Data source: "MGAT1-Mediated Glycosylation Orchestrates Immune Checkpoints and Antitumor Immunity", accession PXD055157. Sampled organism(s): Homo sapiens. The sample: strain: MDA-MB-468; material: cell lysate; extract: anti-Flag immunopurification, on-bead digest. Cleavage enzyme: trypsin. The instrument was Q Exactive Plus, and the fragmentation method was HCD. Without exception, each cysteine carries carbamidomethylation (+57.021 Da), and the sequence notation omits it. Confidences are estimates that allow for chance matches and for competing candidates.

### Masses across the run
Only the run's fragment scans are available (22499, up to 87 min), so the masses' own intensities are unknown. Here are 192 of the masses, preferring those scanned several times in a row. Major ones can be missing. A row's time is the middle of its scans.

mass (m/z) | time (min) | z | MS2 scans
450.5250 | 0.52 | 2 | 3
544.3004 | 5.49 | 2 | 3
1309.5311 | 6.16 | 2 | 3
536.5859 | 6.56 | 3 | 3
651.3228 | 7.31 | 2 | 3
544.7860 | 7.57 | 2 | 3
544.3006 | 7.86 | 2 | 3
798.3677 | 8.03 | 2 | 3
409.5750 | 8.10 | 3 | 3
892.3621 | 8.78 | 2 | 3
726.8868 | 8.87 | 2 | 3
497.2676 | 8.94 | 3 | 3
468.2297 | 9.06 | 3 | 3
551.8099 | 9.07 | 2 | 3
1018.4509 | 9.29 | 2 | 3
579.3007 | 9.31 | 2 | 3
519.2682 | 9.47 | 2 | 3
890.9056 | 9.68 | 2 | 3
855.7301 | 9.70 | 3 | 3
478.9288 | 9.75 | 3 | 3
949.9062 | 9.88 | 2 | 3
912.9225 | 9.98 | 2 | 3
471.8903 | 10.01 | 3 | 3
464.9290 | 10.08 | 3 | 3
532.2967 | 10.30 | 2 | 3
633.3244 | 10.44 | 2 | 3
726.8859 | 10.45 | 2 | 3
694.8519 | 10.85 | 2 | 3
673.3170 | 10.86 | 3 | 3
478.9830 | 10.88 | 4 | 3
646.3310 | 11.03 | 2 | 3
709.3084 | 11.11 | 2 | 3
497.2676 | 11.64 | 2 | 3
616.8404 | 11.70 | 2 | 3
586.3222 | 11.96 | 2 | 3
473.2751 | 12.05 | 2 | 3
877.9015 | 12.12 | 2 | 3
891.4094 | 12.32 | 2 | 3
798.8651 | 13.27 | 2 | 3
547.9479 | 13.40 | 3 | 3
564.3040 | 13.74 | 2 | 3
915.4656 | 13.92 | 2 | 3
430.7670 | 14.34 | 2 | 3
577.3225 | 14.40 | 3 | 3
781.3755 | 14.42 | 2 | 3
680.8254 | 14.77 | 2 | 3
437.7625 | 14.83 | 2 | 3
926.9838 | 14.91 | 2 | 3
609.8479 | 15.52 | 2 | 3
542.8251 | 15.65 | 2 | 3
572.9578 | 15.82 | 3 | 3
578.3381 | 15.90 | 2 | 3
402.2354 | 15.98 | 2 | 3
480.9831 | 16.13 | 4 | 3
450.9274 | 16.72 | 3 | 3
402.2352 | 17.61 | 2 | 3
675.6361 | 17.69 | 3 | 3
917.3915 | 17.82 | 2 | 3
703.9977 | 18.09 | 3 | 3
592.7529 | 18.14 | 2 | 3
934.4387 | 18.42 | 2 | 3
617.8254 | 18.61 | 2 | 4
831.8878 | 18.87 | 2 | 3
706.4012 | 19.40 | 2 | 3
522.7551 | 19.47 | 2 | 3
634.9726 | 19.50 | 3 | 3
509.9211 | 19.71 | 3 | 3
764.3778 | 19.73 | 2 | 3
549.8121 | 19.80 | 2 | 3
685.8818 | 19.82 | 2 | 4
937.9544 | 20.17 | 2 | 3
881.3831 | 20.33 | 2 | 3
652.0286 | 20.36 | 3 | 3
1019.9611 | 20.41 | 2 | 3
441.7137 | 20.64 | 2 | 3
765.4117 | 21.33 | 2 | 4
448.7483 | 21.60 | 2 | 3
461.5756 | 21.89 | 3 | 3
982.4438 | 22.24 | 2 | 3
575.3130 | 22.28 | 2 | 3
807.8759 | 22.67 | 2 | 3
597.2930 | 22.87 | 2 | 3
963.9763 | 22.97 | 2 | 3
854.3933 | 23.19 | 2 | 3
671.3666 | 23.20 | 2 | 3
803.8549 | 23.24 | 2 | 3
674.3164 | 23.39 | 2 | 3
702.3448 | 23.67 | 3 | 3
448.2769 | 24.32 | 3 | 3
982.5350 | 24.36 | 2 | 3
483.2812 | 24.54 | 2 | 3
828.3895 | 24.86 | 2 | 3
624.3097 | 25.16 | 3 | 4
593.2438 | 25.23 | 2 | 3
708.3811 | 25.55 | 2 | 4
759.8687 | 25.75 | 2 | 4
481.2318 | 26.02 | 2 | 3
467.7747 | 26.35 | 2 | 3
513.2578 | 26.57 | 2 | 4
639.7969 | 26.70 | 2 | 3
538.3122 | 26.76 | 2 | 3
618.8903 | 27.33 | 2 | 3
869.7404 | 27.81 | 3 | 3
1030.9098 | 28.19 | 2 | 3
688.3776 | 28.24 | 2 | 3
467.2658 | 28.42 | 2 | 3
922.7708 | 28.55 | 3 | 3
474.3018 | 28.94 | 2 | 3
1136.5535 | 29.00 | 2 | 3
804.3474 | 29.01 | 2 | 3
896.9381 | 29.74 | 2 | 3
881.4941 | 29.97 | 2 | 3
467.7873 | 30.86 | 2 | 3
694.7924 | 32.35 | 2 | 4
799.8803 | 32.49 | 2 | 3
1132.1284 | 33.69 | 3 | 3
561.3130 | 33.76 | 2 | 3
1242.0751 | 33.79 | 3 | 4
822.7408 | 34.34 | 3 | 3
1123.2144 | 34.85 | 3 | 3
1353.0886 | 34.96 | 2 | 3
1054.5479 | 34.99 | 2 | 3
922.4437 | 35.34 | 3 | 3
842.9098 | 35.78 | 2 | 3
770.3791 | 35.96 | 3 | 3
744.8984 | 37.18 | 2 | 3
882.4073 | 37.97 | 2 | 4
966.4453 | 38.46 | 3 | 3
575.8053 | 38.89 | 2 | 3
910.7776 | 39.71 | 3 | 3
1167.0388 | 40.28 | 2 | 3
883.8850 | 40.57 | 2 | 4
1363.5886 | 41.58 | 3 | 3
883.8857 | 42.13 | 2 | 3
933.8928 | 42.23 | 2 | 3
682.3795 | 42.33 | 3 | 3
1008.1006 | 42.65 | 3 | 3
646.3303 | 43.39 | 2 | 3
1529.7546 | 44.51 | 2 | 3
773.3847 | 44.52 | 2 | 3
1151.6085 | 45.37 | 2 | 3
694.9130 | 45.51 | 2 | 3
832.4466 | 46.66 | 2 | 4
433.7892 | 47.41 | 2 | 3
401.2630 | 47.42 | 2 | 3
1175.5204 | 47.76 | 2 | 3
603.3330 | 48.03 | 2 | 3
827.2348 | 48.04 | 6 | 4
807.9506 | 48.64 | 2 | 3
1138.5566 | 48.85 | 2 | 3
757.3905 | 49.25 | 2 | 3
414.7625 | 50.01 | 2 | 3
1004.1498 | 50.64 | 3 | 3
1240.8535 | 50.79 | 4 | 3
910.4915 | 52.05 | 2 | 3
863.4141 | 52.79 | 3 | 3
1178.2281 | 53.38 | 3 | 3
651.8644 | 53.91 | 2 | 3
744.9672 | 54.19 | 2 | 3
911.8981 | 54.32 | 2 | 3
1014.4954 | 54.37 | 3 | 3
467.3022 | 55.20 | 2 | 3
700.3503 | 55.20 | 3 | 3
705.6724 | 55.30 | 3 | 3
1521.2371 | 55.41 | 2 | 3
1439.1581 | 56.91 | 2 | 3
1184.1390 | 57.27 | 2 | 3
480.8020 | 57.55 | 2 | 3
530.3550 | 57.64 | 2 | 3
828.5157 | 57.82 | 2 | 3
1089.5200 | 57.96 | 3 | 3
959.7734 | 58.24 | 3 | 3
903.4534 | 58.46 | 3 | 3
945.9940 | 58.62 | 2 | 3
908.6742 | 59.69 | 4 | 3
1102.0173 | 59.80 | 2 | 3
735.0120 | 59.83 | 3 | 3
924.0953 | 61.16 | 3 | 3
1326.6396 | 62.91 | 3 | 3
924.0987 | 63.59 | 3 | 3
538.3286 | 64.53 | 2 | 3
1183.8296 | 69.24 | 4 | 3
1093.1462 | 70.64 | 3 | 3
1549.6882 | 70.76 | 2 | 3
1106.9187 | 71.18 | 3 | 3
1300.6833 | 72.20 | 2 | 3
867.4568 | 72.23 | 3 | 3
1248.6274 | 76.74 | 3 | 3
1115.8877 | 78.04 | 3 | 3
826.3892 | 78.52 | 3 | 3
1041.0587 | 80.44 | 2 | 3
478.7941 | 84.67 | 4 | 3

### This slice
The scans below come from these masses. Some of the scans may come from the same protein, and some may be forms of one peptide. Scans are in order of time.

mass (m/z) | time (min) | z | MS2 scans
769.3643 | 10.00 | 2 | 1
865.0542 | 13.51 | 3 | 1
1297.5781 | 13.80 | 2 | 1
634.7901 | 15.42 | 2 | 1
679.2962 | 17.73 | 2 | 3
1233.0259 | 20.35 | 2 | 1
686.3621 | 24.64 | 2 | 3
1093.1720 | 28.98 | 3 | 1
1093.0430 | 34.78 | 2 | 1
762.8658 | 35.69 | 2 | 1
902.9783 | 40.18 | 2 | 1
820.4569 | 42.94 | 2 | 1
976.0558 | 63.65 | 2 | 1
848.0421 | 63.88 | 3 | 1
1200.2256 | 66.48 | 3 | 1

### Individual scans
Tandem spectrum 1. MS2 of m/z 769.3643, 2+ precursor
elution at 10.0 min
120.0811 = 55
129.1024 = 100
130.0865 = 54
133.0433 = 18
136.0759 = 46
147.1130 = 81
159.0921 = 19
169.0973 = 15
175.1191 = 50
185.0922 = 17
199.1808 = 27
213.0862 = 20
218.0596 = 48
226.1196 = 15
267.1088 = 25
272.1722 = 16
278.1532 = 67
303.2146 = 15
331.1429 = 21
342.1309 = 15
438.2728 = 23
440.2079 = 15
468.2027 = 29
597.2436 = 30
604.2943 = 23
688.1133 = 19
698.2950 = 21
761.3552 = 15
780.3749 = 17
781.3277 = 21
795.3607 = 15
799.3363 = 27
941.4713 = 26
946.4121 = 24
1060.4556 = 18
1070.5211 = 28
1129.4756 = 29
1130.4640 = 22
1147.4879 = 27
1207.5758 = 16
Fragment annotation: 147.1130: y1 +K | 278.1532: y2 +M | 941.4713: y8 | 1070.5211: y9 +E | 1207.5758: y10 +H | 604.2943: y10^2+ | 218.0596: b2 +CG | 331.1429: b3 +I | 468.2027: b4 +H | 597.2436: b5 +E | 698.2950: b6 +T | 799.3363: b7 +T | 946.4121: b8 +F | 1060.4556: b9 +N | 1147.4879: b10 +S | 129.1024: y1-H2O | 130.0865: y1-NH3 | 781.3277: b7-H2O | 1129.4756: b10-H2O | 1130.4640: b10-NH3 | 133.0433: a1 | 440.2079: a4 | 267.1088: internal-HE | 120.0811: imm F
Assignment: CGIHETTFNSIMK
Match confidence: secure, 99%
From: Actin, cytoplasmic 1 (ACTB, P60709) (or a close relative)

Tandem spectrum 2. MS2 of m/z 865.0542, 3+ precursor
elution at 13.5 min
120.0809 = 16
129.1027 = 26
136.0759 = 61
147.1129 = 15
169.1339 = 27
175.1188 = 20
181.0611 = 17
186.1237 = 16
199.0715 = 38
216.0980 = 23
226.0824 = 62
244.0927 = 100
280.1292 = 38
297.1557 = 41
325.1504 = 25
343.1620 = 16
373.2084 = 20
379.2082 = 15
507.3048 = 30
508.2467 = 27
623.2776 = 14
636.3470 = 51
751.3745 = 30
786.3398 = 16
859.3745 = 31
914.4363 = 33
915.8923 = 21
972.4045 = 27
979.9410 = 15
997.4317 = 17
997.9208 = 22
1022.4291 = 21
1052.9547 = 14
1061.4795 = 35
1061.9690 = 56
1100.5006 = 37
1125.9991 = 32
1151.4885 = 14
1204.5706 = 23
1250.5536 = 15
Fragment annotation: 147.1129: y1 +K | 507.3048: y4 +FGR | 636.3470: y5 +E | 751.3745: y6 +D | 914.4363: y7 +Y | 1100.5006: y9 +GE | 979.9410: y16^2+ | 1061.4795: y17^2+ +Y | 1125.9991: y18^2+ +E | 244.0927: b2 +EN | 343.1620: b3 +V | 129.1027: y1-H2O | 1052.9547: y17-NH3^2+ | 226.0824: b2-H2O | 325.1504: b3-H2O | 508.2467: b8-H2O^2+ | 216.0980: a2 | 859.3745: precursor-NH3^3+ | 120.0809: imm F | 136.0759: imm Y
Assignment: ENVEYIEREESDGEYDEFGRK
Match confidence: secure, 99%
From: Zinc finger Ran-binding domain-containing protein 2 (ZRANB2, O95218)

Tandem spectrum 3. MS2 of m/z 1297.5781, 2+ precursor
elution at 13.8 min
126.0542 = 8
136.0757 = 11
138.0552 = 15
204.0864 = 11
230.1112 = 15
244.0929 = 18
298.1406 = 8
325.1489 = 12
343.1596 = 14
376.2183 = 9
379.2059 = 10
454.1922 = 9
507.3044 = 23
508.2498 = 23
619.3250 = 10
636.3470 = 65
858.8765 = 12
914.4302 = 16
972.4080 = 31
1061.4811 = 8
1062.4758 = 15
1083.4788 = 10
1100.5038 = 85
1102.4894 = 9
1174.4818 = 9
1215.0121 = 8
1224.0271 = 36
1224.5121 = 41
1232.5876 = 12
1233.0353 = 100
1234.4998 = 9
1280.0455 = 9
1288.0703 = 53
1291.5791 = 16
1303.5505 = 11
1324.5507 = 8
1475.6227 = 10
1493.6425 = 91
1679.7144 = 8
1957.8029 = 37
Fragment annotation: 507.3044: y4 | 636.3470: y5 +E | 914.4302: y7 +YD | 1100.5038: y9 +GE | 858.8765: y14^2+ | 1061.4811: y17^2+ +YIE | 244.0929: b2 +EN | 343.1596: b3 +V | 1291.5791: b10 | 1493.6425: b12 +SD | 1679.7144: b14 +GE | 1957.8029: b16 +YD | 1224.0271: b20^2+ | 619.3250: y5-NH3 | 1083.4788: y9-NH3 | 325.1489: b3-H2O | 454.1922: b4-H2O | 1475.6227: b12-H2O | 1215.0121: b20-H2O^2+ | 1288.0703: precursor-H2O^2+ | 136.0757: imm Y
Assignment: ENVEYIEREESDGEYDEFGRK at M+1
Match confidence: secure, 99%
From: Zinc finger Ran-binding domain-containing protein 2 (ZRANB2, O95218)

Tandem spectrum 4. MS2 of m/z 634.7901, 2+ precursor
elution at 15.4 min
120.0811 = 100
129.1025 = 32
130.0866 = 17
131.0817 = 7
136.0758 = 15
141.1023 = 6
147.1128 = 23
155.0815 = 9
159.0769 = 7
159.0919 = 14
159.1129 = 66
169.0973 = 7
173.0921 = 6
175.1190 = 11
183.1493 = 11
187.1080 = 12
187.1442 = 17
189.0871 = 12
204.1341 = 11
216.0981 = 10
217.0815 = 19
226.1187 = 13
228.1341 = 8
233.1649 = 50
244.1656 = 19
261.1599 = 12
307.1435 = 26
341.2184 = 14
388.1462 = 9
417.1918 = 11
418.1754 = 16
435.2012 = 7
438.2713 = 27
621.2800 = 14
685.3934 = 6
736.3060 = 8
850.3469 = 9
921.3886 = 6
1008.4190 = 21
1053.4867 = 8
Fragment annotation: 147.1128: y1 +K | 307.1435: y2 +C | 435.2012: y3 +Q | 621.2800: y4 +W | 736.3060: y5 +D | 850.3469: y6 +N | 921.3886: y7 +A | 1008.4190: y8 +S | 261.1599: b2 +LF | 129.1025: y1-H2O | 130.0866: y1-NH3 | 417.1918: y3-H2O | 418.1754: y3-NH3 | 233.1649: a2 | 131.0817: internal-SA-CO | 159.0769: internal-SA | 388.1462: internal-SAND | 120.0811: imm F | 159.0919: imm W
Assignment: LFSANDWQCK
Match confidence: secure, 99%
From: Zinc finger Ran-binding domain-containing protein 2 (ZRANB2, O95218)

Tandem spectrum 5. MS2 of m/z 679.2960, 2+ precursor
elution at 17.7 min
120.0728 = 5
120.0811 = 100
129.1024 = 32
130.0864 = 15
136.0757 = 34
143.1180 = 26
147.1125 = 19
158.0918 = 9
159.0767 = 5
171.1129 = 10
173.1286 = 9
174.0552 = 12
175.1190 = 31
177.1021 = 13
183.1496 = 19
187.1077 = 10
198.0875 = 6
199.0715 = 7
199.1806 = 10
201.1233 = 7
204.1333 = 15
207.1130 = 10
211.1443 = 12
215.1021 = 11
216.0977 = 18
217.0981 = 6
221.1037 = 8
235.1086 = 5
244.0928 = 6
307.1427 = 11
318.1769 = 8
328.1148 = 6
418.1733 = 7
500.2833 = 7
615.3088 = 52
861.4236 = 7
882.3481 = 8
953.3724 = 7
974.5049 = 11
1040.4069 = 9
Fragment annotation: 147.1125: y1 +K | 307.1427: y2 +C | 882.3481: y6 | 953.3724: y7 +A | 1040.4069: y8 +S | 171.1129: b2 +GL | 318.1769: b3 +F | 129.1024: y1-H2O | 130.0864: y1-NH3 | 418.1733: y3-NH3 | 143.1180: a2 | 120.0811: imm F
Assignment: GLFSANDW(diox)QCK
Match confidence: probable, 85%
Lower-ranked matches: something unlisted (outside chance, 15%)
From: Zinc finger Ran-binding domain-containing protein 2 (ZRANB2, O95218)

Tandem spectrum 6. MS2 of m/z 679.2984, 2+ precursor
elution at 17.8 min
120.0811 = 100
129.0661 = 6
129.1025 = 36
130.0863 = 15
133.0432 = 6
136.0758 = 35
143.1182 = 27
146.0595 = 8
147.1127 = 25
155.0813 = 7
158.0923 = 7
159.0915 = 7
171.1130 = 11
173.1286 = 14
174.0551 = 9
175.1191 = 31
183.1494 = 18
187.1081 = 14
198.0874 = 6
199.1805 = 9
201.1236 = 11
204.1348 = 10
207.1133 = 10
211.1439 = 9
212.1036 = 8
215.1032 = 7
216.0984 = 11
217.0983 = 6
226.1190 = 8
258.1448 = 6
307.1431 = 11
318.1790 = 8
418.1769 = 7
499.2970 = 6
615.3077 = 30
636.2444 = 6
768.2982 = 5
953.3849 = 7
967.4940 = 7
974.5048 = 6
The same precursor as scan 5 and at about the same time. Recurring here: scan 5's b2, b3, y1, y2 and y7.
Fragment annotation: 147.1127: y1 +K | 307.1431: y2 +C | 768.2982: y5 +DW(diox)Q | 953.3849: y7 +AN | 171.1130: b2 +GL | 318.1790: b3 +F | 129.1025: y1-H2O | 130.0863: y1-NH3 | 418.1769: y3-NH3 | 636.2444: y4-NH3 | 143.1182: a2 | 120.0811: imm F | 133.0432: imm C(cam) | 159.0915: imm W
Assignment: GLFSANDW(diox)QCK
Match confidence: probable, 90%
From: Zinc finger Ran-binding domain-containing protein 2 (ZRANB2, O95218)

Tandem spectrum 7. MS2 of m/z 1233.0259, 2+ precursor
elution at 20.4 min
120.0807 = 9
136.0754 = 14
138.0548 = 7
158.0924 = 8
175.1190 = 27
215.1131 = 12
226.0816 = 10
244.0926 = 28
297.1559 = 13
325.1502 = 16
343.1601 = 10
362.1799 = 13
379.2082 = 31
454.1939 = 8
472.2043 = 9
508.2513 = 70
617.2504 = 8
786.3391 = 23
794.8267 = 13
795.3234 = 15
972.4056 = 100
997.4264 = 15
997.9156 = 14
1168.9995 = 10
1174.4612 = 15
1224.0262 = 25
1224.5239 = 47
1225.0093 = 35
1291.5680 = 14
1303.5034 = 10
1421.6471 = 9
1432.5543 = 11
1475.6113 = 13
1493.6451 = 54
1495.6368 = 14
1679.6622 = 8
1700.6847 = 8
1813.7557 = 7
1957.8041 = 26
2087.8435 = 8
Relative to scan 2, the neutral mass is about 128.10 Da lighter. The peaks in common include scan 2's b2 and b3. Shifted by that mass, divided by the ion's charge: scan 2's y4 to 379.2082 (y3 here), y5 to 508.2513 (y4 here), y7 to 786.3391 (y6 here), y9 to 972.4056 (y8 here), y17^2+ to 997.4264 (y16^2+ here).
Fragment annotation: 175.1190: y1 +R | 379.2082: y3 +FG | 508.2513: y4 +E | 786.3391: y6 +YD | 972.4056: y8 +GE | 1174.4612: y10 +SD | 1303.5034: y11 +E | 1432.5543: y12 +E | 794.8267: y13^2+ +R | 997.4264: y16^2+ +YIE | 244.0926: b2 +EN | 343.1601: b3 +V | 472.2043: b4 +E | 1291.5680: b10 | 1493.6451: b12 +SD | 1957.8041: b16 | 158.0924: y1-NH3 | 215.1131: y2-NH3 | 362.1799: y3-NH3 | 1700.6847: y14-NH3 | 1813.7557: y15-NH3 | 226.0816: b2-H2O | 325.1502: b3-H2O | 454.1939: b4-H2O | 617.2504: b5-H2O | 1475.6113: b12-H2O | 1224.0262: precursor-H2O^2+ | 1224.5239: precursor-NH3^2+ | 120.0807: imm F | 136.0754: imm Y | 795.3234: y13^2+ 13C
Assignment: ENVEYIEREESDGEYDEFGR
Match confidence: secure, 99%
From: Zinc finger Ran-binding domain-containing protein 2 (ZRANB2, O95218)

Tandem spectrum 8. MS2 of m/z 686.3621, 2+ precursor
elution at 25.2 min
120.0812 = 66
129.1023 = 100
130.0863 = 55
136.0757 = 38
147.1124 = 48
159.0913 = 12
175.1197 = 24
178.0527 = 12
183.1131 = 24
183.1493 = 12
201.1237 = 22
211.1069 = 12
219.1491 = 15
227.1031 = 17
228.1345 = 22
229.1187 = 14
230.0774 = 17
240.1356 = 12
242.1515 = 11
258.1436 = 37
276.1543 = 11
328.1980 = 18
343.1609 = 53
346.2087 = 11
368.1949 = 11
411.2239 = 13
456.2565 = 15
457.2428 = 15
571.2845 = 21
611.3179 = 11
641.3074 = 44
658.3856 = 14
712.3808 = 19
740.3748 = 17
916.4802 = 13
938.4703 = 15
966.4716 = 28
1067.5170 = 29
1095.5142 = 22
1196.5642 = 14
Fragment annotation: 147.1124: y1 +K | 346.2087: y3 +QA | 658.3856: y6 +ALQ | 916.4802: y8 +EE | 228.1345: b2 +LN | 343.1609: b3 +D | 129.1023: y1-H2O | 130.0863: y1-NH3 | 201.1237: y2-NH3 | 328.1980: y3-H2O | 456.2565: y4-H2O | 457.2428: y4-NH3 | 211.1069: b2-NH3
Assignment: LNDLEEALQQAK
Match confidence: secure, 99%
From: Keratin, type II cytoskeletal 2 epidermal (KRT2, P35908) (or a close relative), a common contaminant

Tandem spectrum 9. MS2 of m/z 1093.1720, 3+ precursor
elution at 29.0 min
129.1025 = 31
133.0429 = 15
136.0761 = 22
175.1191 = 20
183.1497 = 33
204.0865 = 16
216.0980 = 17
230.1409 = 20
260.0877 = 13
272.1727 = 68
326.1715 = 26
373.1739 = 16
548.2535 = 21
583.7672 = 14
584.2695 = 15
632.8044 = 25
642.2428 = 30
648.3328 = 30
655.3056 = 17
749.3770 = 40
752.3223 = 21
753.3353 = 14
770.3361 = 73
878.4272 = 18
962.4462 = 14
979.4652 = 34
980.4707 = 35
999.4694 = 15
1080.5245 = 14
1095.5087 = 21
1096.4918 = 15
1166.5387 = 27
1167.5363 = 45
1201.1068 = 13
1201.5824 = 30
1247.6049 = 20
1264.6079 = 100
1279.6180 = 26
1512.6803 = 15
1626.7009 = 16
Fragment annotation: 648.3328: y6 | 749.3770: y7 +T | 878.4272: y8 +E | 979.4652: y9 +T | 1080.5245: y10 +T | 1167.5363: y11 +S | 584.2695: y11^2+ | 1264.6079: y12 +P | 632.8044: y12^2+ | 1626.7009: y15 +DSC | 655.3056: b6 | 770.3361: b7 +D | 980.4707: b9 +PI | 1095.5087: b10 +D | 548.2535: b10^2+ | 1166.5387: b11 +A | 583.7672: b11^2+ | 1279.6180: b12 +L | 129.1025: y1-H2O | 752.3223: b7-H2O | 962.4462: b9-H2O | 216.0980: internal-SQ | 260.0877: internal-SGD | 326.1715: internal-DPI | 373.1739: internal-LSGD | 642.2428: internal-PADDQD | 133.0429: imm C(cam)
Assignment: KPADDQDPIDALSGDLDSCPSTTETSQNTAK
Match confidence: probable, 90%
From: Calpastatin (CAST, P20810)

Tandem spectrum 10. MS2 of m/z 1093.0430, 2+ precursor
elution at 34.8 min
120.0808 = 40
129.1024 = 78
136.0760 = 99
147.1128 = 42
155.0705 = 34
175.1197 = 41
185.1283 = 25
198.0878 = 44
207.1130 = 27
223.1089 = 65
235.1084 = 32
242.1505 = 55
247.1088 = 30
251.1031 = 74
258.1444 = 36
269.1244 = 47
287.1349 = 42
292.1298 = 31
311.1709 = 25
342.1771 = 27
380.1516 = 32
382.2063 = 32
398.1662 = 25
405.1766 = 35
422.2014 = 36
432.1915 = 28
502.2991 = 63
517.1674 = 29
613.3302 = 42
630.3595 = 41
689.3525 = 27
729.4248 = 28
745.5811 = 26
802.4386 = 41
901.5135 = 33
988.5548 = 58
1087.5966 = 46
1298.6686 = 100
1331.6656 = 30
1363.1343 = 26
Fragment annotation: 147.1128: y1 +K | 502.2991: y4 +NLQ | 630.3595: y5 +Q | 729.4248: y6 +V | 901.5135: y8 +TA | 988.5548: y9 +S | 1331.6656: y12 +EDV | 235.1084: b2 +YA | 292.1298: b3 +G | 129.1024: y1-H2O | 258.1444: y2-NH3 | 613.3302: y5-NH3 | 432.1915: b5-H2O | 207.1130: a2 | 287.1349: internal-AGSA | 342.1771: internal-VQN | 136.0760: imm Y
Assignment: YAGSALQYEDVSTAVQNLQK
Match confidence: secure, 99%
From: Vacuolar protein sorting-associated protein VTA1 homolog (VTA1, Q9NP79)

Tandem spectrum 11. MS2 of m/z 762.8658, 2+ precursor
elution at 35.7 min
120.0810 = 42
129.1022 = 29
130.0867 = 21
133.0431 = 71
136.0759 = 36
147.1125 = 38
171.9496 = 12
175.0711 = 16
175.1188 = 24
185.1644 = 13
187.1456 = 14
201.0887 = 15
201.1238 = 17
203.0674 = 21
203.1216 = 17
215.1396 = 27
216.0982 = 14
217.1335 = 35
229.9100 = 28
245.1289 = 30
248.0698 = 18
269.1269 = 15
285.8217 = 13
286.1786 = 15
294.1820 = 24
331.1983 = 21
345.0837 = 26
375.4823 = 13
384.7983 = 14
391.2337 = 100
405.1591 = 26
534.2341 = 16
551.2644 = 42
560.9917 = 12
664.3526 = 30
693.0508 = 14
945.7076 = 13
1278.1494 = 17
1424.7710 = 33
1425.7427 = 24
Fragment annotation: 147.1125: y1 +K | 294.1820: y2 +F | 391.2337: y3 +P | 551.2644: y4 +C | 664.3526: y5 +L | 203.0674: b2 +DS | 129.1022: y1-H2O | 130.0867: y1-NH3 | 534.2341: y4-NH3 | 345.0837: b3-H2O | 175.0711: a2 | 286.1786: internal-TAL | 405.1591: internal-CPF | 120.0810: imm F | 133.0431: imm C(cam)
Assignment: DSCNTALVLCPFK
Match confidence: secure, 99%
From: TNF receptor-associated factor 4 (TRAF4, Q9BUZ4)

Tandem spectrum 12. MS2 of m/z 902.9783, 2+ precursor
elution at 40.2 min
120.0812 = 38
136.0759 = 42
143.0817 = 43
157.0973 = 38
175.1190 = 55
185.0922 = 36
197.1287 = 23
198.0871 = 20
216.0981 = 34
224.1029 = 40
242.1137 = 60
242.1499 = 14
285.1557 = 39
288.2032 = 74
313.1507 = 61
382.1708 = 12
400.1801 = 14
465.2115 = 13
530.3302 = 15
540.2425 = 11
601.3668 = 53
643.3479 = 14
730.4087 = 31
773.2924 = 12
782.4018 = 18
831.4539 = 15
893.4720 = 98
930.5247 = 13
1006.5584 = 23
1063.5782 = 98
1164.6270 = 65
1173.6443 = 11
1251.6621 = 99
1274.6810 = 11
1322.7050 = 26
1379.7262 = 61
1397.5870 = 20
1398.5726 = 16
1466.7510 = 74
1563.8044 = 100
Fragment annotation: 175.1190: y1 +R | 288.2032: y2 +L | 530.3302: y4 +LE | 601.3668: y5 +A | 730.4087: y6 +E | 893.4720: y7 +Y | 1006.5584: y8 +I | 1063.5782: y9 +G | 1164.6270: y10 +T | 1251.6621: y11 +S | 1322.7050: y12 +A | 1379.7262: y13 +G | 1466.7510: y14 +S | 1563.8044: y15 +P | 782.4018: y15^2+ | 143.0817: b2 +AA | 242.1499: b3 +V | 157.0973: internal-PS-CO | 185.0922: internal-PS | 197.1287: internal-VP | 198.0871: internal-SGA-H2O | 216.0981: internal-SGA | 224.1029: internal-PSG-H2O | 242.1137: internal-PSG | 313.1507: internal-PSGA | 400.1801: internal-PSGAS | 136.0759: imm Y
Assignment: AAVPSGASTGIYEALELR
Match confidence: secure, 99%
From: Alpha-enolase (ENO1, P06733) (or a close relative)

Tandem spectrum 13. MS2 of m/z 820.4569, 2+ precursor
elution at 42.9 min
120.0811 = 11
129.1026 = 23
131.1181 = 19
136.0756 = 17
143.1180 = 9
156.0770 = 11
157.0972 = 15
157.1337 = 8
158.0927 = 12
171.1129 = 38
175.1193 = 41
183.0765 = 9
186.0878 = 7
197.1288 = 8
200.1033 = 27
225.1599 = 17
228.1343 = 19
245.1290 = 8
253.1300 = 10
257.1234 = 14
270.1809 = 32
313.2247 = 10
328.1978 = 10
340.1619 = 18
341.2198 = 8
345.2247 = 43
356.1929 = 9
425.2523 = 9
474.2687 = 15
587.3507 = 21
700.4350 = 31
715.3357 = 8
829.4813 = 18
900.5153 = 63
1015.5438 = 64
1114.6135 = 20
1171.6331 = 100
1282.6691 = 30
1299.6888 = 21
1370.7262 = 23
Fragment annotation: 175.1193: y1 +R | 345.2247: y3 +GI | 474.2687: y4 +E | 1171.6331: y10 | 1299.6888: y11 +Q | 228.1343: b2 +NL | 341.2198: b3 +I | 158.0927: y1-NH3 | 328.1978: y3-NH3 | 1282.6691: y11-NH3 | 313.2247: a3 | 136.0756: imm Y
Assignment: NLIQYVHLGQEGIR
Match confidence: probable, 90%
From: FRAS1-related extracellular matrix protein 2 (FREM2, Q5SZK8)

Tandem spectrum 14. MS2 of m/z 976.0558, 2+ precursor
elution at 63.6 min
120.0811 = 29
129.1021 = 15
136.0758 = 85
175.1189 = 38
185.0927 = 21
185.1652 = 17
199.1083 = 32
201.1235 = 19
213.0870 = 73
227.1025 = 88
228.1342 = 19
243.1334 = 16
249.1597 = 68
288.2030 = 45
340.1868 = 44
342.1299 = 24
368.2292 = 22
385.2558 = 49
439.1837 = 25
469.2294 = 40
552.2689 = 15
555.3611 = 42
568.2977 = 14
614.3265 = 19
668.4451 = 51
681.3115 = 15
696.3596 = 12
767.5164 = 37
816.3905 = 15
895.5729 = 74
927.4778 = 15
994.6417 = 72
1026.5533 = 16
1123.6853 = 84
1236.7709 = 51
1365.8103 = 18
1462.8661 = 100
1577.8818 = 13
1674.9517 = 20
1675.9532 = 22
Fragment annotation: 175.1189: y1 +R | 288.2030: y2 +I | 385.2558: y3 +P | 555.3611: y5 +GL | 668.4451: y6 +L | 767.5164: y7 +V | 895.5729: y8 +Q | 994.6417: y9 +V | 1123.6853: y10 +E | 1236.7709: y11 +L | 1365.8103: y12 +E | 1462.8661: y13 +P | 1577.8818: y14 +D | 1674.9517: y15 +P | 368.2292: y3-NH3 | 249.1597: a2 | 185.0927: internal-PD-CO | 199.1083: internal-PE-CO | 213.0870: internal-PD | 227.1025: internal-PE | 228.1342: internal-VQ | 243.1334: internal-EL | 340.1868: internal-PEL | 342.1299: internal-DPE | 439.1837: internal-PDPE | 469.2294: internal-PELE | 552.2689: internal-PDPEL | 568.2977: internal-PELEV | 681.3115: internal-PDPELE | 696.3596: internal-PELEVQ | 136.0758: imm Y | 1675.9532: y15 13C
Assignment: IYPDPELEVQVLGLPIR
Match confidence: secure, 99%
From: TNF receptor-associated factor 4 (TRAF4, Q9BUZ4)

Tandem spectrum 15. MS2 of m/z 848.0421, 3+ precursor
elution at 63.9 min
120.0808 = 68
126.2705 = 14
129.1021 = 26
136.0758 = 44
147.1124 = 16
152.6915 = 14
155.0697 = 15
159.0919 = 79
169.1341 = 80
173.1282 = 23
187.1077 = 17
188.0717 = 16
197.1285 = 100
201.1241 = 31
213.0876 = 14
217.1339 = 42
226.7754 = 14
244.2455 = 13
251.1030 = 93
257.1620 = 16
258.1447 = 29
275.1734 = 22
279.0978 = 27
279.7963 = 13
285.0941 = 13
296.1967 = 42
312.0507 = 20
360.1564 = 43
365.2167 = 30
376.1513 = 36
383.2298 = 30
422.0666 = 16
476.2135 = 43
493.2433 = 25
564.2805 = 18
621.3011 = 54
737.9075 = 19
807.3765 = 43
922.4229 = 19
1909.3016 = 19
Fragment annotation: 147.1124: y1 +K | 275.1734: y2 +Q | 493.2433: y3 +W(diox) | 564.2805: y4 +A | 621.3011: y5 +G | 807.3765: y6 +W | 922.4229: y7 +D | 279.0978: b2 +DY | 376.1513: b3 +P | 129.1021: y1-H2O | 257.1620: y2-H2O | 258.1447: y2-NH3 | 476.2135: y3-NH3 | 251.1030: a2 | 169.1341: internal-PV-CO | 173.1282: internal-SI-CO | 187.1077: internal-VS | 197.1285: internal-PV | 201.1241: internal-SI | 213.0876: internal-DP | 296.1967: internal-PVV | 360.1564: internal-DPF | 383.2298: internal-PVVS | 120.0808: imm F | 136.0758: imm Y | 159.0919: imm W
Assignment: DYPVVSIEDPFDQDDWGAW(diox)QK
Match confidence: uncertain, 40%
Lower-ranked matches: something unlisted (uncertain, 60%)
From: Alpha-enolase (ENO1, P06733), if the peptide is right

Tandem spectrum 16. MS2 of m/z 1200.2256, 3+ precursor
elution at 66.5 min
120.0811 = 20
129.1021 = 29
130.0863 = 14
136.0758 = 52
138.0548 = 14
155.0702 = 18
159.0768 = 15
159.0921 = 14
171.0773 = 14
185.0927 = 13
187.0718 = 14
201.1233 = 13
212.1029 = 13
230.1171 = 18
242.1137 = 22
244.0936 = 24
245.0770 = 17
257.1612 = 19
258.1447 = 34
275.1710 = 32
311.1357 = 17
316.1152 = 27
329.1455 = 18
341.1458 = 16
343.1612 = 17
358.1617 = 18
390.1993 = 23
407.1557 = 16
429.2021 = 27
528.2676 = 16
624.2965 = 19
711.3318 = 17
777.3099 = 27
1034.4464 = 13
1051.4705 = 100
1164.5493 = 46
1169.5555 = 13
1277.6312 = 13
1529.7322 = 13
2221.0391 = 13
Fragment annotation: 275.1710: y2 +QK | 390.1993: y3 +D | 624.2965: y5 +AY | 711.3318: y6 +S | 1051.4705: y9 +PNE | 1164.5493: y10 +L | 1277.6312: y11 +I | 159.0768: b2 +GT | 129.1021: y1-H2O | 130.0863: y1-NH3 | 257.1612: y2-H2O | 258.1447: y2-NH3 | 1034.4464: y9-NH3 | 242.1137: b3-H2O | 329.1455: b4-H2O | 187.0718: internal-AD | 212.1029: internal-PN | 244.0936: internal-NE | 245.0770: internal-DE | 316.1152: internal-ADE | 341.1458: internal-PNE | 343.1612: internal-NEV | 358.1617: internal-DEL | 407.1557: internal-YNE | 120.0811: imm F | 136.0758: imm Y
Assignment: GTTSYNEVADELVAEFSAADNHILPNESAYDQK
Match confidence: probable, 90%
From: Transcription factor Dp-1 (TFDP1, Q14186)

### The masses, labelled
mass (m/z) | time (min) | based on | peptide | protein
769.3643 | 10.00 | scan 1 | CGIHETTFNSIMK | ACTB (or a close relative)
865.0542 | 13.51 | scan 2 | ENVEYIEREESDGEYDEFGRK | ZRANB2
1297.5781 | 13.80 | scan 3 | ENVEYIEREESDGEYDEFGRK at M+1 | ZRANB2
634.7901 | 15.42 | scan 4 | LFSANDWQCK | ZRANB2
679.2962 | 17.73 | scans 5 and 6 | GLFSANDW(diox)QCK | ZRANB2
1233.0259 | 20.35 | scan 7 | ENVEYIEREESDGEYDEFGR | ZRANB2
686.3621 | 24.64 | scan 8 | LNDLEEALQQAK | KRT2 (or a close relative), a contaminant
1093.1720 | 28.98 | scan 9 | KPADDQDPIDALSGDLDSCPSTTETSQNTAK | CAST
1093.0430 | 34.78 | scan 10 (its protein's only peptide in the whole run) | YAGSALQYEDVSTAVQNLQK | VTA1 (rests on one peptide)
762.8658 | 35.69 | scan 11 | DSCNTALVLCPFK | TRAF4
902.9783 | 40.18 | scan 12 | AAVPSGASTGIYEALELR | ENO1 (or a close relative)
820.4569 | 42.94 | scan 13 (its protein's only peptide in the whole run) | NLIQYVHLGQEGIR | FREM2 (rests on one peptide)
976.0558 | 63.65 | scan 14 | IYPDPELEVQVLGLPIR | TRAF4
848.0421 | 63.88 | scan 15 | DYPVVSIEDPFDQDDWGAW(diox)QK (only a guess) | ENO1, if the peptide is right
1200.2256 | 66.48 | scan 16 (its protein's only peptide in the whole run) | GTTSYNEVADELVAEFSAADNHILPNESAYDQK | TFDP1 (rests on one peptide)

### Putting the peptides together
- Scans 2, 3, 4, 5, 6 and 7: 4 peptides of Zinc finger Ran-binding domain-containing protein 2 (ZRANB2, O95218). These scans cover residues 62-72 and 110-130 of its 330 residues.
- Scans 11 and 14: 2 peptides of TNF receptor-associated factor 4 (TRAF4, Q9BUZ4). These scans cover residues 66-82 and 241-253 of its 470 residues.